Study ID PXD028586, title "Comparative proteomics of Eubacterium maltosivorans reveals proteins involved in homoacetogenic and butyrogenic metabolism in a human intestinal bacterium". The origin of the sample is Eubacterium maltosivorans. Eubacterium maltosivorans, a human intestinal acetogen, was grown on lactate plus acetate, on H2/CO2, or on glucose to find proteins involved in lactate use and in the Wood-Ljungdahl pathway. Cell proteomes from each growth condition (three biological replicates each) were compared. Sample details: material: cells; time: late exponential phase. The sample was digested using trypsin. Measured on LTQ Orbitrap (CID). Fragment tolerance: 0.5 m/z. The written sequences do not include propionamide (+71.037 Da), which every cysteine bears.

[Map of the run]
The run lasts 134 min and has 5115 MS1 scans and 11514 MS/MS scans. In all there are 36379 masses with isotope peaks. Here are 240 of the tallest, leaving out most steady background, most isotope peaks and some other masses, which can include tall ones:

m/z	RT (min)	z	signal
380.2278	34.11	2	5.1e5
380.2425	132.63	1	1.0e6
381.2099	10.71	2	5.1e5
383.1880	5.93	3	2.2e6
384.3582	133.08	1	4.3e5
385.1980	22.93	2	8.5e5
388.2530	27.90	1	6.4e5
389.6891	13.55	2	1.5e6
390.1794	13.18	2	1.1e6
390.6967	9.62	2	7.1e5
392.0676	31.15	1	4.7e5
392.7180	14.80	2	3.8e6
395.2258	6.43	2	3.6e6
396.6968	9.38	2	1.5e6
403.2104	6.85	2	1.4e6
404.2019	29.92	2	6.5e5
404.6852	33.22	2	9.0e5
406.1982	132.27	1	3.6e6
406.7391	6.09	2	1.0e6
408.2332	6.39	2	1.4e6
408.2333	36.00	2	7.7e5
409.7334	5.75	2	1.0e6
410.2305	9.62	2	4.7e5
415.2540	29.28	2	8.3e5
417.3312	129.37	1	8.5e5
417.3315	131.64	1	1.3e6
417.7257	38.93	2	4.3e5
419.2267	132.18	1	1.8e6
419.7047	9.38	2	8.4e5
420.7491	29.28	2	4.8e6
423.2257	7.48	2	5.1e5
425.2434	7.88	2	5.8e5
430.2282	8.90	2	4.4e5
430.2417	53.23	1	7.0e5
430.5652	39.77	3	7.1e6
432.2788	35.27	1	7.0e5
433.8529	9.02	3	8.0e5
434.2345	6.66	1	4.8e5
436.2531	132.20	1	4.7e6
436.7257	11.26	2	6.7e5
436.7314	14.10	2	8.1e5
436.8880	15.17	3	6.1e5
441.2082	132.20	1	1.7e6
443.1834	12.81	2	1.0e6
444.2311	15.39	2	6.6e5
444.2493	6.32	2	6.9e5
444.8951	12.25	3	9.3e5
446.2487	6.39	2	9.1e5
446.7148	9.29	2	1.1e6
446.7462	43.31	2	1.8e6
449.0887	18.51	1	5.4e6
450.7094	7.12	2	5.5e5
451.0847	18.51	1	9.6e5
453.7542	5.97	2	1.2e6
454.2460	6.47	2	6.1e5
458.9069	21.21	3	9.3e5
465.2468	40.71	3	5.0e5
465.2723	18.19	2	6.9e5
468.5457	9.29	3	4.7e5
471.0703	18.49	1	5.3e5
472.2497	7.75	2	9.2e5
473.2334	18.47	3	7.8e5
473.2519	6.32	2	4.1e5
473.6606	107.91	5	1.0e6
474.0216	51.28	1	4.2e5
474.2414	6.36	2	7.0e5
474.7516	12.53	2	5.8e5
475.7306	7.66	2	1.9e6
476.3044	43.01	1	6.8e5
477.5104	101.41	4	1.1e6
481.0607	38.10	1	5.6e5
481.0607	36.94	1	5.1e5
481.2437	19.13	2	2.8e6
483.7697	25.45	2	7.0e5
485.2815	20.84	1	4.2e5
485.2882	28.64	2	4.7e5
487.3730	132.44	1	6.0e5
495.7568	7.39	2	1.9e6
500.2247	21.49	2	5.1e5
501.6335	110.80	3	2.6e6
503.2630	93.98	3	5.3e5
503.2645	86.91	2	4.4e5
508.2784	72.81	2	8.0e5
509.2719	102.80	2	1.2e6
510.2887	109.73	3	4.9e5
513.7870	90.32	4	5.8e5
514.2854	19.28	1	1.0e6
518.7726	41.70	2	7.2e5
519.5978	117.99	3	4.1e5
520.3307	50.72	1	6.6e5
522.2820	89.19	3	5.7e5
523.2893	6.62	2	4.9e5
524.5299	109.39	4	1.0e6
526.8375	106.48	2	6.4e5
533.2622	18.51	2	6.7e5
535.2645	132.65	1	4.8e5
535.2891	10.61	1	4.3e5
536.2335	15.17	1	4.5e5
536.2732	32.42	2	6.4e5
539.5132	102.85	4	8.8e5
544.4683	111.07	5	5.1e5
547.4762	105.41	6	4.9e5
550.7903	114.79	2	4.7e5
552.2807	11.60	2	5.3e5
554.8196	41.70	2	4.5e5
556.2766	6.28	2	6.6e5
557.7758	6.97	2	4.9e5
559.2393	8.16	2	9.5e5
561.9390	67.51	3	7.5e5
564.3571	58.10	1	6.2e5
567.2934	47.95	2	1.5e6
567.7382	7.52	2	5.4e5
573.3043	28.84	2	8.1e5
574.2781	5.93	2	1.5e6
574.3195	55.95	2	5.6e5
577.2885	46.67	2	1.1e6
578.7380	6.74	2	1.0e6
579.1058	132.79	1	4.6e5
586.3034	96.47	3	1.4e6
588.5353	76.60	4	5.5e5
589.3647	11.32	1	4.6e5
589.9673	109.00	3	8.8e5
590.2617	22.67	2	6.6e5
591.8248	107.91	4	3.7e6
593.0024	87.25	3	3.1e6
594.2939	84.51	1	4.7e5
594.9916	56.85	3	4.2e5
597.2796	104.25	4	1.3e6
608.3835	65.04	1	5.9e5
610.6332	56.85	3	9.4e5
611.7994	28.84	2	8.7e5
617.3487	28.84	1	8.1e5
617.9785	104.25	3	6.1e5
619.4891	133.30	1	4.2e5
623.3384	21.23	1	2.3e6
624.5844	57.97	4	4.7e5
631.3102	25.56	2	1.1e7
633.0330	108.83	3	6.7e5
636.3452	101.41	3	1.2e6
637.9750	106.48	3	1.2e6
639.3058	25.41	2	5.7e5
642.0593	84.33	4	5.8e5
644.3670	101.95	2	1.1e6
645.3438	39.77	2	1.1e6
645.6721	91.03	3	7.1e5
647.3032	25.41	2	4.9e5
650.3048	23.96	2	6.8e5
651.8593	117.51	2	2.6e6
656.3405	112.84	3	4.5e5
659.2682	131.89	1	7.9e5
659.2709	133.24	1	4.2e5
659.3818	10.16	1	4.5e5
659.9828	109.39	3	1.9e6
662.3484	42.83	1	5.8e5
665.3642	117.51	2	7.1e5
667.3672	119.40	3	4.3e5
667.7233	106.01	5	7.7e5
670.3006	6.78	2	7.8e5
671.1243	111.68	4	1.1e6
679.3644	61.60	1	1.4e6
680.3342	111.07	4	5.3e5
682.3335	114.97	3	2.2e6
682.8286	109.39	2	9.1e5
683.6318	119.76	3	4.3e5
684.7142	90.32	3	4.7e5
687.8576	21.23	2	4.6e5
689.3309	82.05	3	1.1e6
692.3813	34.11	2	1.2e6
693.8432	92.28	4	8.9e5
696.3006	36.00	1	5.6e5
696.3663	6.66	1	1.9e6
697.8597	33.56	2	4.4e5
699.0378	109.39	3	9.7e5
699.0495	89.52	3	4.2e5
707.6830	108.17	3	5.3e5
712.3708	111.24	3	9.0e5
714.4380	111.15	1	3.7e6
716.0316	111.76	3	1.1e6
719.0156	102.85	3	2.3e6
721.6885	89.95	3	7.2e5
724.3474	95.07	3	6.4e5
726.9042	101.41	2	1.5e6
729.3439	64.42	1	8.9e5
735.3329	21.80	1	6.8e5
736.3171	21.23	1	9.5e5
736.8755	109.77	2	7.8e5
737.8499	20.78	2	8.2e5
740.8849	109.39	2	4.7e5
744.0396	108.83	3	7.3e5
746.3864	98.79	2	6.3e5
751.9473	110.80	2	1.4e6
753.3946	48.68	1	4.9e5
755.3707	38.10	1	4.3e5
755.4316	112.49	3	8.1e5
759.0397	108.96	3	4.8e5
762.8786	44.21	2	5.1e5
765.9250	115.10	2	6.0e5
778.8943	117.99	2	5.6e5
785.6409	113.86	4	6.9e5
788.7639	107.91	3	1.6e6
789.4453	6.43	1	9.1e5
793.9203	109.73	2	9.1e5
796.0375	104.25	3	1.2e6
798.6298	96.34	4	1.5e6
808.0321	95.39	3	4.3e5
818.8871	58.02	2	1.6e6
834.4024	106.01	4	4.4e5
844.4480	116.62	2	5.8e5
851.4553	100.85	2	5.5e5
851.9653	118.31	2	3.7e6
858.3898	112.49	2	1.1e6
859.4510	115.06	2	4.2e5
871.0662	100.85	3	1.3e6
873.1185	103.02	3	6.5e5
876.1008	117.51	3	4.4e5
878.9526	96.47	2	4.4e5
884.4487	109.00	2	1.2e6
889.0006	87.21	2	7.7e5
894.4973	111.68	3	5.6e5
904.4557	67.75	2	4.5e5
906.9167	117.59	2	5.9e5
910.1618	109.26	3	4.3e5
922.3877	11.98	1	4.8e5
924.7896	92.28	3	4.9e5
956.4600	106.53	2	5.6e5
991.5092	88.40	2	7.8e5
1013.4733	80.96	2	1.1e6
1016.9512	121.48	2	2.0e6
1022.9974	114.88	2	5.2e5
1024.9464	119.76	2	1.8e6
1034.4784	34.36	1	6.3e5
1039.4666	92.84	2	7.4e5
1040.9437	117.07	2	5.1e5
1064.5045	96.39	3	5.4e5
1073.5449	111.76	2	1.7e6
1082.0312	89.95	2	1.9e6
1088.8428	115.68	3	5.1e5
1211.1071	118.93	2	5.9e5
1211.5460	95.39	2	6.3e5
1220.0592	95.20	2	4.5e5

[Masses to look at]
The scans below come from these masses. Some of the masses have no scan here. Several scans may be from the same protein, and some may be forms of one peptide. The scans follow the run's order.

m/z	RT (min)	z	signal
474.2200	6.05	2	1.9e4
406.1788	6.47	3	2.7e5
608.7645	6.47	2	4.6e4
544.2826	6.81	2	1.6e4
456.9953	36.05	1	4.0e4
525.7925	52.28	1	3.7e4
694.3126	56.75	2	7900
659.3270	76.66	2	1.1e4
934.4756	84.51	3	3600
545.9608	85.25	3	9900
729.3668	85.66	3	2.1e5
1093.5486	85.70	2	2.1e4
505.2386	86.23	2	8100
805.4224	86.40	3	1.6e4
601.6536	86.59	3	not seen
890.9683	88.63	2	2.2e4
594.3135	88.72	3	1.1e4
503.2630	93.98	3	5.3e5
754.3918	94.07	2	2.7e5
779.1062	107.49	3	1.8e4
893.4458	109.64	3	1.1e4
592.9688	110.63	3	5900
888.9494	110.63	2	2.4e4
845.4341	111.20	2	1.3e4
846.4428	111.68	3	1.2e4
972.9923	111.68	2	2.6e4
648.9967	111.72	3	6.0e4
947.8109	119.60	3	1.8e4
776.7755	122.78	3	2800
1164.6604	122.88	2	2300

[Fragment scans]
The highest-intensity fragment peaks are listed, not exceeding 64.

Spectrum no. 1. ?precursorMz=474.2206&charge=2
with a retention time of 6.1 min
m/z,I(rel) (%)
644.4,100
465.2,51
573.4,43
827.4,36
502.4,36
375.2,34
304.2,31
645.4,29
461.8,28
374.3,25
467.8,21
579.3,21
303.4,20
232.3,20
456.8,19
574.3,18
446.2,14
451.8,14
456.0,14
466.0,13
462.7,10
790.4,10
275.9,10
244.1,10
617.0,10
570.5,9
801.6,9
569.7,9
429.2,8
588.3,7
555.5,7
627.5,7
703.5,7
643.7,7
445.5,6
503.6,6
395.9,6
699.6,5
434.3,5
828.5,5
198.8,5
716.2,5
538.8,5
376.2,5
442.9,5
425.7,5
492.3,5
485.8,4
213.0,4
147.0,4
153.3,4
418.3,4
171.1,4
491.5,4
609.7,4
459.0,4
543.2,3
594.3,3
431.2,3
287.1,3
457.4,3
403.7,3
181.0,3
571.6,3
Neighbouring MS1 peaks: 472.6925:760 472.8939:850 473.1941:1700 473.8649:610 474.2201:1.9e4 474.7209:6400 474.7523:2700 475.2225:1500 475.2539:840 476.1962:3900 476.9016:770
Match: CEAAQAAGR, 99%
From: Acetyl-CoA acetyltransferase (CPZ25_015195, A0A4V1GMA6)
Peak assignments: 232.3 -> y2; 303.4 -> y3; 304.2 -> b2; 374.3 -> y4; 375.2 -> b3; 376.2 -> b3 M+1; 418.3 -> a4; 446.2 -> b4; 465.2 -> precursor-18(2+); 502.4 -> y5; 503.6 -> y5 M+1; 573.4 -> y6; 574.3 -> b5; 644.4 -> y7

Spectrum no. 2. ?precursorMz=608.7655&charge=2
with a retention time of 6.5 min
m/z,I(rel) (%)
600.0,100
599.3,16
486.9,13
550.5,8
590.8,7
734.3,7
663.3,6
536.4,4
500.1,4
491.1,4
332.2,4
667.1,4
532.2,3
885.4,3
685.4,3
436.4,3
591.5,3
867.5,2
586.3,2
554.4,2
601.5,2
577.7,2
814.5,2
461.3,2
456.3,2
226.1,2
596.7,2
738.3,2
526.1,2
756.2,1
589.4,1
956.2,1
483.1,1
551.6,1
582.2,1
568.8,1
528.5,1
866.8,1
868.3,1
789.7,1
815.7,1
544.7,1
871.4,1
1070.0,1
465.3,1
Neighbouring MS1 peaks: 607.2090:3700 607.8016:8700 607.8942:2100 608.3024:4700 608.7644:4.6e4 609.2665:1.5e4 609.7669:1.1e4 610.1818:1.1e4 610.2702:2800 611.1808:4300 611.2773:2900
Match: EDTHAMAEANK, 99%
From: Small ribosomal subunit protein uS7 (rpsG, A0A4P9C8U5)
Peak assignments: 332.2 -> y3; 436.4 -> y8(2+); 486.9 -> y9(2+); 532.2 -> y5; 536.4 -> b5-18; 554.4 -> b5; 600.0 -> precursor-18(2+); 663.3 -> y6; 667.1 -> b6-18; 685.4 -> b6; 734.3 -> y7; 867.5 -> b8-18; 868.3 -> b8-18 M+1; 885.4 -> b8

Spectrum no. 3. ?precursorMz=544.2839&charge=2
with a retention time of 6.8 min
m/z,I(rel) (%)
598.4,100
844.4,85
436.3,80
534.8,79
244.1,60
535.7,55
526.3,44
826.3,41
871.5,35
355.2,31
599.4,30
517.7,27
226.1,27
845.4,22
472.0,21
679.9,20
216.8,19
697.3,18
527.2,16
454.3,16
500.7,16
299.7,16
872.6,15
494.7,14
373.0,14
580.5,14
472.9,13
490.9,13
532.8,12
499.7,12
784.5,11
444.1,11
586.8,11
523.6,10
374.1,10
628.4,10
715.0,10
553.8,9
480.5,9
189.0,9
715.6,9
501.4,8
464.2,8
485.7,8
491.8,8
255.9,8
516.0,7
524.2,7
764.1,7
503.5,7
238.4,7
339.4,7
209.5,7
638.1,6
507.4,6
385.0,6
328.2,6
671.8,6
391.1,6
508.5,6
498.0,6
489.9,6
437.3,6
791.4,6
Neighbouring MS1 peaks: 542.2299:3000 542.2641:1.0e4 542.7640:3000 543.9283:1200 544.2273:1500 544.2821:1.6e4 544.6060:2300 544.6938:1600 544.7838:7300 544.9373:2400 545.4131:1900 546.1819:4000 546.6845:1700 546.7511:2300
Match: SESSVPKEPK, 99%
From: Ppx/GppA family phosphatase (CPZ25_009185, A0A4P9C7I8)
Peak assignments: 189.0 -> a2; 216.8 -> b2; 226.1 -> y2-18; 244.1 -> y2; 299.7 -> y5(2+); 373.0 -> b4-18 or y3; 391.1 -> b4; 436.3 -> y8(2+); 500.7 -> y9(2+); 501.4 -> y4; 534.8 -> precursor-18(2+); 598.4 -> y5; 599.4 -> y5 M+1; 697.3 -> y6 or b7-18; 784.5 -> y7; 826.3 -> b8-18; 844.4 -> b8; 845.4 -> b8 M+1; 871.5 -> y8; 872.6 -> y8 M+1

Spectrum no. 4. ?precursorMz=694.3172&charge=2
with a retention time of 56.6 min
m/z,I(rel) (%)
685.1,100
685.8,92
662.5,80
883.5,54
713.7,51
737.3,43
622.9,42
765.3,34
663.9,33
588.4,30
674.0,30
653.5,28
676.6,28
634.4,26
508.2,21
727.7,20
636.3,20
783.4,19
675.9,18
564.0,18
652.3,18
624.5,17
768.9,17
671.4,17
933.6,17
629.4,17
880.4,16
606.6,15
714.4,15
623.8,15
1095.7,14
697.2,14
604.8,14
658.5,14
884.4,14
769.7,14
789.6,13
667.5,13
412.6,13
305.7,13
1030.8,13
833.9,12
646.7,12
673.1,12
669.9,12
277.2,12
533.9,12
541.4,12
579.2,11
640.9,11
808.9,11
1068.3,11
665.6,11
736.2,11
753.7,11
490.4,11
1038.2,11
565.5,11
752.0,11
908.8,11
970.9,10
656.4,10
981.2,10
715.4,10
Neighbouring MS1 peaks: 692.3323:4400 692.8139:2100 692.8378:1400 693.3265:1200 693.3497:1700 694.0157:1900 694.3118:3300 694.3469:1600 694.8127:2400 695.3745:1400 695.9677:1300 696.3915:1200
Match: M(ox)GDGQFIDTM(ox)IK, 99%
From: Acetyl-CoA acetyltransferase (CPZ25_015195, A0A4V1GMA6)
Peak assignments: 508.2 -> y4; 652.3 -> b6; 685.1 -> precursor-18(2+); 765.3 -> b7; 880.4 -> b8; 883.5 -> y7; 884.4 -> y7 M+1

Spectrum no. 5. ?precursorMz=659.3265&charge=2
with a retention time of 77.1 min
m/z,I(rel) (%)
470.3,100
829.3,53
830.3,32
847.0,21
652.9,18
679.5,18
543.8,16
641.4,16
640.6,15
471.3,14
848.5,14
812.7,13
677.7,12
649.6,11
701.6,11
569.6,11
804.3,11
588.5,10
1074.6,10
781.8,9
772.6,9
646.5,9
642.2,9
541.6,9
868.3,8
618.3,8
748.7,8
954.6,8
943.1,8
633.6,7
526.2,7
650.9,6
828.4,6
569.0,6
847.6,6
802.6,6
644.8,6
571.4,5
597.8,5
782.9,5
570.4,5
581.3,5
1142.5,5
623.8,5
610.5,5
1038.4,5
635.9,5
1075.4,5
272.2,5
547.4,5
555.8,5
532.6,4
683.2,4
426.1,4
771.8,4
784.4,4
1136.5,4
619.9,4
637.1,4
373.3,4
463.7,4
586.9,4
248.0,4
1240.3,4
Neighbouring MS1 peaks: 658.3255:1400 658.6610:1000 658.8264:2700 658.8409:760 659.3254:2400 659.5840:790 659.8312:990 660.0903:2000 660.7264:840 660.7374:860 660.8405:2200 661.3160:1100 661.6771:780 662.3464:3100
Match: EIDFENVPTPR isolated at M+1, 99%
From: ATP-dependent Clp protease ATP-binding subunit ClpX (clpX, A0A4P9CCG0)
Peak assignments: 272.2 -> y2; 373.3 -> y3; 470.3 -> y4; 471.3 -> y4 M+1; 812.7 -> y7; 829.3 -> b7-18; 830.3 -> b7-18 M+1; 847.6 -> b7; 1074.6 -> y9; 1075.4 -> y9 M+1; 1142.5 -> b10

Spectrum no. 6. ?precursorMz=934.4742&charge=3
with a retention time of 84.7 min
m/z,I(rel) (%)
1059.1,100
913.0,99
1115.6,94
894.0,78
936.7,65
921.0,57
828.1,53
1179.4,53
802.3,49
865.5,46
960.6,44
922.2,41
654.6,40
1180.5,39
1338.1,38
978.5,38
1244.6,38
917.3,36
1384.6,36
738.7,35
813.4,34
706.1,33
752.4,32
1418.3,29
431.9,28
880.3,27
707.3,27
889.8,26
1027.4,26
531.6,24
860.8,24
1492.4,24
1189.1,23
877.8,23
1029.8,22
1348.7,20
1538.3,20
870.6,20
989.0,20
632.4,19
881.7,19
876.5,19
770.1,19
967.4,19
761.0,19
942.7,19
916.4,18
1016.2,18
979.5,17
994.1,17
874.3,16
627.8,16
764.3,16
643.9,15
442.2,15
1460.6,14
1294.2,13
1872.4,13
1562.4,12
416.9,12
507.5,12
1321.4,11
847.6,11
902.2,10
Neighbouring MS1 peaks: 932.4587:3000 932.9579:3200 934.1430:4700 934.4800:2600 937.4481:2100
Match: DVVEQLEAPVVETQPKASEEKTTSVS isolated at M+1, 80% / DVVEQ(deam)LEAPVVETQPKASEEKTTSVS, 10%
A deamidated peptide is hard to tell from a heavier isotope of the unmodified one.
From: ATP-dependent Clp protease ATP-binding subunit ClpX (clpX, A0A4P9CCG0)
Peak assignments (first sequence): 632.4 -> y12(2+); 813.4 -> b7; 860.8 -> y16(2+); 880.3 -> y8; 917.3 -> b17(2+); 967.4 -> y9; 1059.1 -> y20(2+); 1115.6 -> y21(2+); 1179.4 -> y22(2+) or b11; 1244.6 -> y23(2+)

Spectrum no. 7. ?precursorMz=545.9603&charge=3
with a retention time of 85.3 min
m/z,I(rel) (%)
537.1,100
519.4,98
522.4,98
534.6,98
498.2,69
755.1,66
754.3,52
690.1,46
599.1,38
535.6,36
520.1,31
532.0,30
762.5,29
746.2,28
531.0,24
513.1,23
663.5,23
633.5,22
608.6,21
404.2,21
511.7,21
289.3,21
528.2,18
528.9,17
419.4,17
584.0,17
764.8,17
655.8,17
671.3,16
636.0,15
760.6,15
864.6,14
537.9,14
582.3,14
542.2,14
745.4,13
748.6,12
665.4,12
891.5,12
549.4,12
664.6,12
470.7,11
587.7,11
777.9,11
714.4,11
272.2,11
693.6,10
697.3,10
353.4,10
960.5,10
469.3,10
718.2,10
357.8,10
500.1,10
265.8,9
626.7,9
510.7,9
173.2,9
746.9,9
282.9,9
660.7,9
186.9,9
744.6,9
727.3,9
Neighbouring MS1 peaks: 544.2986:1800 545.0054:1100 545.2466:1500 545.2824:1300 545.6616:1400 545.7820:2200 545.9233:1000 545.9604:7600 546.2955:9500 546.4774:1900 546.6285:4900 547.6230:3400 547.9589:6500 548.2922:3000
Match: KEIVEFKVDEFPR, 99%
From: Acetyl-CoA acetyltransferase (CPZ25_015195, A0A4V1GMA6)
Peak assignments: 272.2 -> y2; 419.4 -> y3; 519.4 -> y8(2+); 584.0 -> y9(2+); 633.5 -> y10(2+); 663.5 -> y5; 664.6 -> y5 M+1; 690.1 -> y11(2+); 754.3 -> y12(2+); 762.5 -> y6

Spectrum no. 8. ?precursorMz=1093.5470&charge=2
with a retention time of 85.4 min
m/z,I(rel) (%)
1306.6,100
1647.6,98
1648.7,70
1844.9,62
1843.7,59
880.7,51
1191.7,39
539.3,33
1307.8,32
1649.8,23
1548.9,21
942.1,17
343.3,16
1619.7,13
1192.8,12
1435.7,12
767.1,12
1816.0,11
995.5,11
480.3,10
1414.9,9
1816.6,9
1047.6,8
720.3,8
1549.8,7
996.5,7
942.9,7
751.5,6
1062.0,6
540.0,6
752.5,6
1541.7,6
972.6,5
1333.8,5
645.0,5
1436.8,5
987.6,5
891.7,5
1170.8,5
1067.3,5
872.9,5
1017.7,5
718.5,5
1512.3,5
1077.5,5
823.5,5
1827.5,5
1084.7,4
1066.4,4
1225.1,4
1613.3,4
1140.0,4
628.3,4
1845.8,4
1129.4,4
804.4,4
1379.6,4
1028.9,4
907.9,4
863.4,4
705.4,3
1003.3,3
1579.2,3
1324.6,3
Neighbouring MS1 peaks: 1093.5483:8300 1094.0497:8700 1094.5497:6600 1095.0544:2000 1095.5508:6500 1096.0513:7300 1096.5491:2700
Match: CEAAQAAGRFDDEIVPVPVK, 99%
From: Acetyl-CoA acetyltransferase (CPZ25_015195, A0A4V1GMA6)
Peak assignments: 343.3 -> y3; 539.3 -> y5; 628.3 -> b6-17; 751.5 -> y7; 880.7 -> y8; 942.1 -> y18(2+); 995.5 -> y9; 996.5 -> y9 M+1; 1084.7 -> precursor-18(2+); 1191.7 -> b11; 1192.8 -> b11 M+1; 1306.6 -> b12; 1435.7 -> b13; 1436.8 -> b13 M+1; 1541.7 -> y14; 1548.9 -> b14; 1549.8 -> b14 M+1; 1619.7 -> a15; 1647.6 -> b15; 1648.7 -> b15 M+1; 1816.0 -> a17; 1843.7 -> b17; 1844.9 -> b17 M+1

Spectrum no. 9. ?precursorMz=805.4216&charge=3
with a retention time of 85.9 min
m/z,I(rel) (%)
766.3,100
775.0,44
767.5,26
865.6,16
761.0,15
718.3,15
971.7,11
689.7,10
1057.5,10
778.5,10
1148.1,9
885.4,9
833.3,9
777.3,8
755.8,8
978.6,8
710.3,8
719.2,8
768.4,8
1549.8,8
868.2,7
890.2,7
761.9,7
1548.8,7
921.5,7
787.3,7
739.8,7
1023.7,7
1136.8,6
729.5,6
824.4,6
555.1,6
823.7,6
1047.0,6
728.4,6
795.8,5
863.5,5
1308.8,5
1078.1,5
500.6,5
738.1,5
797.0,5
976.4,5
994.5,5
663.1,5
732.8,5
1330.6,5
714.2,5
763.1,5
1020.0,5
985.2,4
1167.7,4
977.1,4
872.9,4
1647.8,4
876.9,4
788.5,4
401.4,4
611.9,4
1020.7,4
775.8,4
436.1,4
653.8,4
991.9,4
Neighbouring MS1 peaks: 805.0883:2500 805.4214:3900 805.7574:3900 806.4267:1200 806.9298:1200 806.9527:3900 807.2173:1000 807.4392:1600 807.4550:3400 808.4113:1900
Match: CEAAQAAGRFDDEIVPVPVKVK isolated at M+1, 80%
From: Acetyl-CoA acetyltransferase (CPZ25_015195, A0A4V1GMA6), if the peptide is right
Peak assignments: 611.9 -> y11(2+); 653.8 -> b12(2+); 718.3 -> b13(2+); 766.3 -> y7; 775.0 -> b14(2+); 824.4 -> b15(2+); 865.6 -> y8; 872.9 -> b16(2+); 885.4 -> y16(2+); 978.6 -> y9; 1020.0 -> y19(2+); 1548.8 -> b14; 1549.8 -> b14 M+1; 1647.8 -> b15

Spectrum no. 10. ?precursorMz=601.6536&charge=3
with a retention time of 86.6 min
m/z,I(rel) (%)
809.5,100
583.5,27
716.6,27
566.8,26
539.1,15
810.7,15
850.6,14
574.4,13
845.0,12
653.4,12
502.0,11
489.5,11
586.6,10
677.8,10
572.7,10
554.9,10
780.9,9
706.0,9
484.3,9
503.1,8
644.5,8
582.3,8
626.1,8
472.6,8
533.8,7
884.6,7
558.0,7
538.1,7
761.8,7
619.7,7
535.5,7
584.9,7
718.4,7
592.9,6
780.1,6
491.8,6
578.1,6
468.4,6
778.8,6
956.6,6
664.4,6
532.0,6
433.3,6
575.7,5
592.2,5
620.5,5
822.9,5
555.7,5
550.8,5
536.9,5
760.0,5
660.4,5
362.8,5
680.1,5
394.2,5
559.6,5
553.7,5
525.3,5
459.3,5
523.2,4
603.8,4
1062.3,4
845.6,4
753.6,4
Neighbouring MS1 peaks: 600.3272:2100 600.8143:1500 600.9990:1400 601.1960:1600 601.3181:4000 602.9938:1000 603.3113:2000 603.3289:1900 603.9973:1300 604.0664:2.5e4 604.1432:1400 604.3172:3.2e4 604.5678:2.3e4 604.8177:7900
Match: LAGEIMDALNNSGAAVKK isolated at M+1, 50%
From: Small ribosomal subunit protein uS7 (rpsG, A0A4P9C8U5), if the peptide is right
Peak assignments: 484.3 -> b5; 536.9 -> y11(2+); 660.4 -> y7; 706.0 -> b15-18(2+); 716.6 -> y14(2+); 780.9 -> y15(2+); 809.5 -> y16(2+); 845.0 -> y17(2+)

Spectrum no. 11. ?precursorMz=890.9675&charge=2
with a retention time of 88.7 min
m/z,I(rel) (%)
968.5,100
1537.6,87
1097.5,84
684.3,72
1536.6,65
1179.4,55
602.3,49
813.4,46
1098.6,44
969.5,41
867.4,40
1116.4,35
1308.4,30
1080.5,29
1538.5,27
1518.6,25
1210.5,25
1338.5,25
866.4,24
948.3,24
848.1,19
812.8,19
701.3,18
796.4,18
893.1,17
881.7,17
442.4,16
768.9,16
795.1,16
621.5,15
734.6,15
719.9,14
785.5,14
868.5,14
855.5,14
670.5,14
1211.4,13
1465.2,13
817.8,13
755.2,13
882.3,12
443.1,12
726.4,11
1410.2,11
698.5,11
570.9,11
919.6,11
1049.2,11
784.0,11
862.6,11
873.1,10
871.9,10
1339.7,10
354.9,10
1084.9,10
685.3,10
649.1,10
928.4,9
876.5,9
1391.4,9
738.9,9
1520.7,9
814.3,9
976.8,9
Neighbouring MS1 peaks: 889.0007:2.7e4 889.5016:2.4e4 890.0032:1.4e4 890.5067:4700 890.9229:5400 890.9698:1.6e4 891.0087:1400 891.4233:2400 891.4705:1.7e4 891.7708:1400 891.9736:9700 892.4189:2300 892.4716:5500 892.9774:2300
Match: DVVEQLEAPVVETQPK, 99%
From: ATP-dependent Clp protease ATP-binding subunit ClpX (clpX, A0A4P9CCG0)
Peak assignments: 443.1 -> b4; 602.3 -> y5; 684.3 -> b6; 685.3 -> b6 M+1; 701.3 -> y6; 734.6 -> y13(2+); 784.0 -> y14(2+); 796.4 -> b7-17; 813.4 -> b7; 814.3 -> b7 M+1; 866.4 -> b8-18; 867.4 -> b8-17; 868.5 -> b8-17 M+1; 968.5 -> y9; 969.5 -> y9 M+1; 1080.5 -> b10; 1097.5 -> y10; 1098.6 -> y10 M+1; 1179.4 -> b11; 1210.5 -> y11; 1211.4 -> y11 M+1; 1308.4 -> b12; 1338.5 -> y12; 1520.7 -> b14-17; 1537.6 -> b14; 1538.5 -> b14 M+1

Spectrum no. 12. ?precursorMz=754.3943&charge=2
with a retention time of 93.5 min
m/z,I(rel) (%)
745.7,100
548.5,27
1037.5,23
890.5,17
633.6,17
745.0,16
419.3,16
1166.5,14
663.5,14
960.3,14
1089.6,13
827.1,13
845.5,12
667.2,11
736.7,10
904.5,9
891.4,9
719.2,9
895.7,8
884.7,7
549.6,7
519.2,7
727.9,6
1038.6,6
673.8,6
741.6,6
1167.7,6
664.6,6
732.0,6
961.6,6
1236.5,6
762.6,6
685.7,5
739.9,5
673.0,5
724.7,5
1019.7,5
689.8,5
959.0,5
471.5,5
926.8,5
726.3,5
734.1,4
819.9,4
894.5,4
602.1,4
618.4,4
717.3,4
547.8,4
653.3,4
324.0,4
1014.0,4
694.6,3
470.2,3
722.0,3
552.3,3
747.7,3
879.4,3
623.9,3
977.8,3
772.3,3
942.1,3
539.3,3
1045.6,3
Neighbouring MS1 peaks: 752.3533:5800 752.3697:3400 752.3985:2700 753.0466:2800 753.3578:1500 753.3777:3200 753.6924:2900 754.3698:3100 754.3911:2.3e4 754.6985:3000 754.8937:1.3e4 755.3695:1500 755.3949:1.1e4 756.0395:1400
Against scan 7, the neutral mass is about 128.09 Da lighter. The peaks in common include that scan's y3, y5 and y10(2+).
Match: EIVEFKVDEFPR, 99%
From: Acetyl-CoA acetyltransferase (CPZ25_015195, A0A4V1GMA6)
Peak assignments: 419.3 -> y3; 548.5 -> y4; 549.6 -> y4 M+1; 618.4 -> b5; 633.6 -> y10(2+); 663.5 -> y5; 664.6 -> y5 M+1; 745.7 -> precursor-18(2+); 845.5 -> b7; 890.5 -> y7; 891.4 -> y7 M+1; 960.3 -> b8; 1019.7 -> y8-18; 1037.5 -> y8; 1038.6 -> y8 M+1; 1089.6 -> b9; 1166.5 -> y9; 1167.7 -> y9 M+1; 1236.5 -> b10

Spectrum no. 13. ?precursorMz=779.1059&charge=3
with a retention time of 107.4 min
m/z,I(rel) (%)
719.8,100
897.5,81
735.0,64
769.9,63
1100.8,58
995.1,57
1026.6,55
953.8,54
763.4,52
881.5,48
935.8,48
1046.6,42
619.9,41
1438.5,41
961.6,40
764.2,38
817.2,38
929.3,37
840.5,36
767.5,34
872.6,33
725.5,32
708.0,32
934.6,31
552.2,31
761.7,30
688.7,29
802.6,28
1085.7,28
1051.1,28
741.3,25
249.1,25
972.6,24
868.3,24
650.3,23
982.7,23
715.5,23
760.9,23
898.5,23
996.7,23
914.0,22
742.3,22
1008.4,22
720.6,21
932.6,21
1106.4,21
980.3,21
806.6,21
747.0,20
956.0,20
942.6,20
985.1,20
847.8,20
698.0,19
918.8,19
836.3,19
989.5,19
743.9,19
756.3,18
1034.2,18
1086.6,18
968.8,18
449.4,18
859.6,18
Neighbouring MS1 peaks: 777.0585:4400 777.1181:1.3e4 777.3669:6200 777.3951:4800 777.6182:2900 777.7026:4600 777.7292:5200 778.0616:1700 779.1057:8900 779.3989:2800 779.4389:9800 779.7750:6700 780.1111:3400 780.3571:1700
Match: VIITKDVVEQLEAPVVETQPK, 75%
From: ATP-dependent Clp protease ATP-binding subunit ClpX (clpX, A0A4P9CCG0), if the peptide is right
Peak assignments: 449.4 -> y8(2+); 619.9 -> b11(2+); 719.8 -> b13(2+); 897.5 -> y8; 898.5 -> y8 M+1; 968.8 -> y9; 982.7 -> b18(2+); 996.7 -> y18-18(2+); 1046.6 -> b19(2+)

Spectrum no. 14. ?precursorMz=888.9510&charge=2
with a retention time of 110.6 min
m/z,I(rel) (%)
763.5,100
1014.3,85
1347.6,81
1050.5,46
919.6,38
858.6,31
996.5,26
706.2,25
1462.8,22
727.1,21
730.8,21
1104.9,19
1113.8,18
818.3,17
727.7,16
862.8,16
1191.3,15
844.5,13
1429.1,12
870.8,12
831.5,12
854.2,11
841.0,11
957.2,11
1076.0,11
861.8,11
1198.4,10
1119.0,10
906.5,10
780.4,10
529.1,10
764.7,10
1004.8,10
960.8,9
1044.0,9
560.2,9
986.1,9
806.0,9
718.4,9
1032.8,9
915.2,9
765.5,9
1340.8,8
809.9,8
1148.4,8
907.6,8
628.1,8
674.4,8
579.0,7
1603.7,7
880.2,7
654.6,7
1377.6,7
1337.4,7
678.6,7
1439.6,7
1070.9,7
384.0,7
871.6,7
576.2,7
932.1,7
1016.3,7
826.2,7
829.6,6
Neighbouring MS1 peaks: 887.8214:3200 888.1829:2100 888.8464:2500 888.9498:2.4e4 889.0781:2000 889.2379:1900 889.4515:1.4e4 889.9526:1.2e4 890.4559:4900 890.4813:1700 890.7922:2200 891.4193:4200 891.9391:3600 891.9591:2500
Match: SAGVDPSIMGVGPIFSSR, 99%
From: Acetyl-CoA acetyltransferase (CPZ25_015195, A0A4V1GMA6)
Peak assignments: 674.4 -> y13(2+); 706.2 -> y6; 763.5 -> y7; 764.7 -> y7 M+1; 809.9 -> y16(2+); 844.5 -> y8-18; 858.6 -> b9; 862.8 -> y8; 880.2 -> precursor-18(2+); 919.6 -> y9; 996.5 -> b11-18; 1014.3 -> b11; 1050.5 -> y10; 1347.6 -> y13; 1462.8 -> y14

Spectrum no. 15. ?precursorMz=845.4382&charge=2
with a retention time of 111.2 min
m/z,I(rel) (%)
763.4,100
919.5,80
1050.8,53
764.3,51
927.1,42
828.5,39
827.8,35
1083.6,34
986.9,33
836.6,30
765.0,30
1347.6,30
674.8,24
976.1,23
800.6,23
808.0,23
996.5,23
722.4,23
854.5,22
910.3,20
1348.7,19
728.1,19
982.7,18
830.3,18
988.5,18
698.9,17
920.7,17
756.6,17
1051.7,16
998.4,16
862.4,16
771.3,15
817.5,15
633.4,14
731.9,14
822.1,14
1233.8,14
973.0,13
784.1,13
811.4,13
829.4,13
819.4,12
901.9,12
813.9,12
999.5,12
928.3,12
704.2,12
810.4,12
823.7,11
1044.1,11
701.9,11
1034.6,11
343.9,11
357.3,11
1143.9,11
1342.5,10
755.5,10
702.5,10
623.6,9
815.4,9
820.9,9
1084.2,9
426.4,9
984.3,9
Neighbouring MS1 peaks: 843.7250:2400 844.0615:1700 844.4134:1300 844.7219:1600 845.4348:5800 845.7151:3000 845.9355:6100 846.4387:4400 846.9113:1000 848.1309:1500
Compared with scan 14, this peptide measures about 87.03 Da lighter. The peaks in common include that scan's y7, y8, y9, y10 and y13. Shifted by that mass: that scan's b9 to 771.3 (b8 here).
Match: AGVDPSIMGVGPIFSSR, 99%
From: Acetyl-CoA acetyltransferase (CPZ25_015195, A0A4V1GMA6)
Peak assignments: 731.9 -> y14(2+); 763.4 -> y7; 764.3 -> y7 M+1; 771.3 -> b8; 810.4 -> b9-18 or y16(2+); 828.5 -> b9; 829.4 -> b9 M+1; 836.6 -> precursor-18(2+); 862.4 -> y8; 919.5 -> y9; 920.7 -> y9 M+1; 984.3 -> b11; 1050.8 -> y10; 1051.7 -> y10 M+1; 1347.6 -> y13; 1348.7 -> y13 M+1

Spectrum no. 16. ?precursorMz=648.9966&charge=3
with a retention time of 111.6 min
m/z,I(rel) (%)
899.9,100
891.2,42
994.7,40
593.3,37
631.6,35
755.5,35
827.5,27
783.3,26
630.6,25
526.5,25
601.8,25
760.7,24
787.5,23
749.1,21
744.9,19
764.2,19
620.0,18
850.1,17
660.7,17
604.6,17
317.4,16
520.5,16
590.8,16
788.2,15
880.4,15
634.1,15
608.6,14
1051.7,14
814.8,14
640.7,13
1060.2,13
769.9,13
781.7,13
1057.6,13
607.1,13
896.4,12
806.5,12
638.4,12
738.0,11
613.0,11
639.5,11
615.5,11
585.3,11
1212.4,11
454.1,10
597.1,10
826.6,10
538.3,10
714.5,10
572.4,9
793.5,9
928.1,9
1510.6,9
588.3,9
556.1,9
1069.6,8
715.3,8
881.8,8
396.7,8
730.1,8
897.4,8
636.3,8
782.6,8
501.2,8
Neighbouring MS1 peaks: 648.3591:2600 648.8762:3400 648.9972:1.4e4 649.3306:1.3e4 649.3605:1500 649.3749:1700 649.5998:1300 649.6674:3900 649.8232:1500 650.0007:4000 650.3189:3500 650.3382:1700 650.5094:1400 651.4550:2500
Match: DRLAGEIMDALNNSGAAVK, 90%
From: Small ribosomal subunit protein uS7 (rpsG, A0A4P9C8U5)
Peak assignments: 317.4 -> y3; 501.2 -> b9(2+); 593.3 -> b11(2+); 755.5 -> b7; 760.7 -> y8; 891.2 -> b18-18(2+); 899.9 -> b18(2+)

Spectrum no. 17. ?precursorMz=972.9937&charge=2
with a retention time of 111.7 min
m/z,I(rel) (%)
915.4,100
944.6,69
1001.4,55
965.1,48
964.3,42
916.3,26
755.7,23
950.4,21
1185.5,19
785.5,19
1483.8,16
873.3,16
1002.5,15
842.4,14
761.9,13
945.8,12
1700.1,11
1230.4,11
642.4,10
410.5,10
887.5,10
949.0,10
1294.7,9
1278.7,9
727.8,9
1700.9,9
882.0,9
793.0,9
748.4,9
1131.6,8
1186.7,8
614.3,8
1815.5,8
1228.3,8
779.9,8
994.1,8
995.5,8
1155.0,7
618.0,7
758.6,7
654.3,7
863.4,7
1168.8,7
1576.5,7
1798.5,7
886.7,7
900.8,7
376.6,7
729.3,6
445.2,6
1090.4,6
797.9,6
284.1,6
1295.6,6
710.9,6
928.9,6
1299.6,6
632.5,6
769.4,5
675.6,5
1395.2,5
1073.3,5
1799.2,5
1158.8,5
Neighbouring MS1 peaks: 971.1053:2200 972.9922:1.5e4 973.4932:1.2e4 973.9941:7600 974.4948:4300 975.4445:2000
Match: DRLAGEIMDALNNSGAAVK, 99%
From: Small ribosomal subunit protein uS7 (rpsG, A0A4P9C8U5)
Peak assignments: 445.2 -> y5; 614.3 -> a6; 642.4 -> b6; 755.7 -> b7; 873.3 -> y9; 886.7 -> b8; 915.4 -> y18(2+); 944.6 -> y10; 945.8 -> y10 M+1; 964.3 -> precursor-18(2+); 1001.4 -> b9; 1002.5 -> b9 M+1; 1185.5 -> b11; 1186.7 -> b11 M+1; 1299.6 -> b12; 1483.8 -> b14-17; 1700.1 -> b17

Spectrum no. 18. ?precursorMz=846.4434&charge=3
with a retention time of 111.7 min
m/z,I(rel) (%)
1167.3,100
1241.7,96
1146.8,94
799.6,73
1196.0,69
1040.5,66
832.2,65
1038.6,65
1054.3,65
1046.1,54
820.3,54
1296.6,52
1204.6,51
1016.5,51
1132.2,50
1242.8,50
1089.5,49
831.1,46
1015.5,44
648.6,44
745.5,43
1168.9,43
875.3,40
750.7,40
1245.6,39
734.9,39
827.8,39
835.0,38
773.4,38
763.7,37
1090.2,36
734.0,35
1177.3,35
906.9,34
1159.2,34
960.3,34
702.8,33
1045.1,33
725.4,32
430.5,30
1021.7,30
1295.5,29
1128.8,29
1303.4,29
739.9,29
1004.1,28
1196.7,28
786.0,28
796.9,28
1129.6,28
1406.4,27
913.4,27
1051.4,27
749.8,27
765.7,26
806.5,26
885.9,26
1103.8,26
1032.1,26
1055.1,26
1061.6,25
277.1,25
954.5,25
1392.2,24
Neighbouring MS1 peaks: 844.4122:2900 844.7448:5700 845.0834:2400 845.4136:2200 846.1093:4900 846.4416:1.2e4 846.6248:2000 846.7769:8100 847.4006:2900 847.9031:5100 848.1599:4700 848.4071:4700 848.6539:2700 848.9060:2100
Match: SLTRDEALELLKEYNESDALVK isolated at M+1, 99%
From: HDIG domain-containing protein (CPZ25_017675, A0A4V1GMF2)
Peak assignments: 648.6 -> y11(2+); 749.8 -> b13(2+); 773.4 -> b7; 875.3 -> y8; 1015.5 -> b9; 1038.6 -> y9; 1040.5 -> y18(2+); 1054.3 -> b18(2+); 1089.5 -> b19(2+); 1128.8 -> b10; 1167.3 -> y10; 1168.9 -> y20(2+); 1196.0 -> b21(2+); 1241.7 -> b11; 1242.8 -> b11 M+1; 1295.5 -> y11

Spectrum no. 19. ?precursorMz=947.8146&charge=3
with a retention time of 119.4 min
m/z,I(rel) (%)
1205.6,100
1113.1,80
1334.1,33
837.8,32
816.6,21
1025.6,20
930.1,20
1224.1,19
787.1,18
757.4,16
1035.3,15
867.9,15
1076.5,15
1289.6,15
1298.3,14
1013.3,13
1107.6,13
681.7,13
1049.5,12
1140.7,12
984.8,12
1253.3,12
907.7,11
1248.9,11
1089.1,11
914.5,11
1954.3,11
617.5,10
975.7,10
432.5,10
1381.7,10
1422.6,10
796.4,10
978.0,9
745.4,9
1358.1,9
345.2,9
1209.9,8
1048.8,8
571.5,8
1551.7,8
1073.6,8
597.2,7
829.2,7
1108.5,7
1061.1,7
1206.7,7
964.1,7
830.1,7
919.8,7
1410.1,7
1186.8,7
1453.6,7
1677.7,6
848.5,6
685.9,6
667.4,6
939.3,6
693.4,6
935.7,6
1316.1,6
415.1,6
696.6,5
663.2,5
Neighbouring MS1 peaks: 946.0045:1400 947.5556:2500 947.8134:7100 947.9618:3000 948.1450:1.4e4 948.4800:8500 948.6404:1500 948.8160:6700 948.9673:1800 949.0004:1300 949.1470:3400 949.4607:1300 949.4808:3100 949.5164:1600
Match: AGVKPEDVDEVLMGCVLQAAQGQSVAR, 90%
From: Acetyl-CoA acetyltransferase (CPZ25_015195, A0A4V1GMA6)
Peak assignments: 345.2 -> y3; 415.1 -> y4-17; 432.5 -> y4; 617.5 -> y6; 745.4 -> y7; 796.4 -> b8; 816.6 -> y8; 848.5 -> b16-18(2+); 978.0 -> b18(2+); 1013.3 -> b19(2+); 1049.5 -> b20(2+); 1113.1 -> b21(2+); 1205.6 -> b23(2+); 1248.9 -> b24(2+); 1289.6 -> b25-18(2+); 1334.1 -> b26(2+); 1422.6 -> b14-18

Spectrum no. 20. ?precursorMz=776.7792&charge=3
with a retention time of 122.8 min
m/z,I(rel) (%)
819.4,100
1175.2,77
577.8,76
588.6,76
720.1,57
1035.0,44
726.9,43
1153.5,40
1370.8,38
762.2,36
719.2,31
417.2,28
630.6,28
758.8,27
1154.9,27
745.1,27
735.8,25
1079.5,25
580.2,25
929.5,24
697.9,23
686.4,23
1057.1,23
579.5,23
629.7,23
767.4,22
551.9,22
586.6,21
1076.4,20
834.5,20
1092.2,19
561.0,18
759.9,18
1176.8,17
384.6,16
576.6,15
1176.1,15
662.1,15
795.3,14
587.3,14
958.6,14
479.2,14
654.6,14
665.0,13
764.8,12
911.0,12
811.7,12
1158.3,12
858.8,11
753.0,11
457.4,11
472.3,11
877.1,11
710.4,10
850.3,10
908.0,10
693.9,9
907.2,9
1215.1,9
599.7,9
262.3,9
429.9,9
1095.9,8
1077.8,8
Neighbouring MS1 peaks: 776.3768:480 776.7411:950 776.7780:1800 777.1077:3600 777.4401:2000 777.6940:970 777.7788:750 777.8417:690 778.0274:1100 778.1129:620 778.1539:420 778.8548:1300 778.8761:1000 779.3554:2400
Match: TAIGSFGGSLANVPVVDLGTIVIK, 90%
From: Acetyl-CoA acetyltransferase (CPZ25_015195, A0A4V1GMA6)
Peak assignments: 472.3 -> y4; 577.8 -> y11(2+); 579.5 -> b13-18(2+); 588.6 -> b13(2+); 630.6 -> y6; 686.4 -> b15(2+); 719.2 -> y14(2+); 726.9 -> b16-18(2+); 735.8 -> b16(2+); 819.4 -> y16(2+); 850.3 -> b18(2+); 1035.0 -> b22(2+); 1076.4 -> b12; 1153.5 -> y11

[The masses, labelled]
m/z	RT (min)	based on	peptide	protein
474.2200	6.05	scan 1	CEAAQAAGR	Acetyl-CoA acetyltransferase (A0A4V1GMA6)
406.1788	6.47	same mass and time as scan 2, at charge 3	EDTHAMAEANK	rpsG
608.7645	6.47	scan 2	EDTHAMAEANK	rpsG
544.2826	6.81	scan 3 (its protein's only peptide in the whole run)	SESSVPKEPK	Ppx/GppA family phosphatase (A0A4P9C7I8) (rests on one peptide)
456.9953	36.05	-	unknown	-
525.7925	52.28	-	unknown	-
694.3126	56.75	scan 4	M(ox)GDGQFIDTM(ox)IK	Acetyl-CoA acetyltransferase (A0A4V1GMA6)
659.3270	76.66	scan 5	EIDFENVPTPR isolated at M+1	clpX
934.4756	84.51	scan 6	DVVEQLEAPVVETQPKASEEKTTSVS isolated at M+1 (uncertain)	clpX
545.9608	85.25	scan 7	KEIVEFKVDEFPR	Acetyl-CoA acetyltransferase (A0A4V1GMA6)
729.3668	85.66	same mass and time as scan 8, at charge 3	CEAAQAAGRFDDEIVPVPVK	Acetyl-CoA acetyltransferase (A0A4V1GMA6)
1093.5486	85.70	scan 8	CEAAQAAGRFDDEIVPVPVK	Acetyl-CoA acetyltransferase (A0A4V1GMA6)
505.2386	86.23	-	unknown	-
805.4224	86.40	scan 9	CEAAQAAGRFDDEIVPVPVKVK isolated at M+1 (uncertain)	Acetyl-CoA acetyltransferase (A0A4V1GMA6), if the peptide is right
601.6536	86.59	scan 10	LAGEIMDALNNSGAAVKK isolated at M+1 (uncertain)	rpsG, if the peptide is right
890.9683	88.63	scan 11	DVVEQLEAPVVETQPK	clpX
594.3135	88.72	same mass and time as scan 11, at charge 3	DVVEQLEAPVVETQPK	clpX
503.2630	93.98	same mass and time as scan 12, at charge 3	EIVEFKVDEFPR	Acetyl-CoA acetyltransferase (A0A4V1GMA6)
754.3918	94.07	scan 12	EIVEFKVDEFPR	Acetyl-CoA acetyltransferase (A0A4V1GMA6)
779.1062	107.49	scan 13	VIITKDVVEQLEAPVVETQPK (uncertain)	clpX, if the peptide is right
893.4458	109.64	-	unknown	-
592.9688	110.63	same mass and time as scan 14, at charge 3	SAGVDPSIMGVGPIFSSR	Acetyl-CoA acetyltransferase (A0A4V1GMA6)
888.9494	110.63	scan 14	SAGVDPSIMGVGPIFSSR	Acetyl-CoA acetyltransferase (A0A4V1GMA6)
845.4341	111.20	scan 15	AGVDPSIMGVGPIFSSR	Acetyl-CoA acetyltransferase (A0A4V1GMA6)
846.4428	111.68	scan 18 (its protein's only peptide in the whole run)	SLTRDEALELLKEYNESDALVK isolated at M+1	HDIG domain-containing protein (A0A4V1GMF2) (rests on one peptide)
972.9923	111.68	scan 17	DRLAGEIMDALNNSGAAVK	rpsG
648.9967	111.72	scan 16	DRLAGEIMDALNNSGAAVK	rpsG
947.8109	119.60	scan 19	AGVKPEDVDEVLMGCVLQAAQGQSVAR	Acetyl-CoA acetyltransferase (A0A4V1GMA6)
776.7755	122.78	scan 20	TAIGSFGGSLANVPVVDLGTIVIK	Acetyl-CoA acetyltransferase (A0A4V1GMA6)
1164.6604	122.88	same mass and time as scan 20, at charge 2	TAIGSFGGSLANVPVVDLGTIVIK	Acetyl-CoA acetyltransferase (A0A4V1GMA6)

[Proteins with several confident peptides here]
- Scans 1, 4, 7, 8, 12, 14, 15, 19 and 20: 9 peptides of Acetyl-CoA acetyltransferase (CPZ25_015195, A0A4V1GMA6). These scans cover residues 13-36, 42-68, 135-146, 187-206, 209-221 and 281-298 of its 393 residues. Scan 9 may belong here too.
- Scans 2, 16 and 17: 2 peptides of Small ribosomal subunit protein uS7 (rpsG, A0A4P9C8U5). These scans cover residues 118-136 and 139-149 of its 156 residues. Scan 10 may belong here too.
- Scans 5, 6 and 11: 3 peptides of ATP-dependent Clp protease ATP-binding subunit ClpX (clpX, A0A4P9CCG0). These scans cover residues 54-64 and 396-421 of its 421 residues. Scan 13 may belong here too.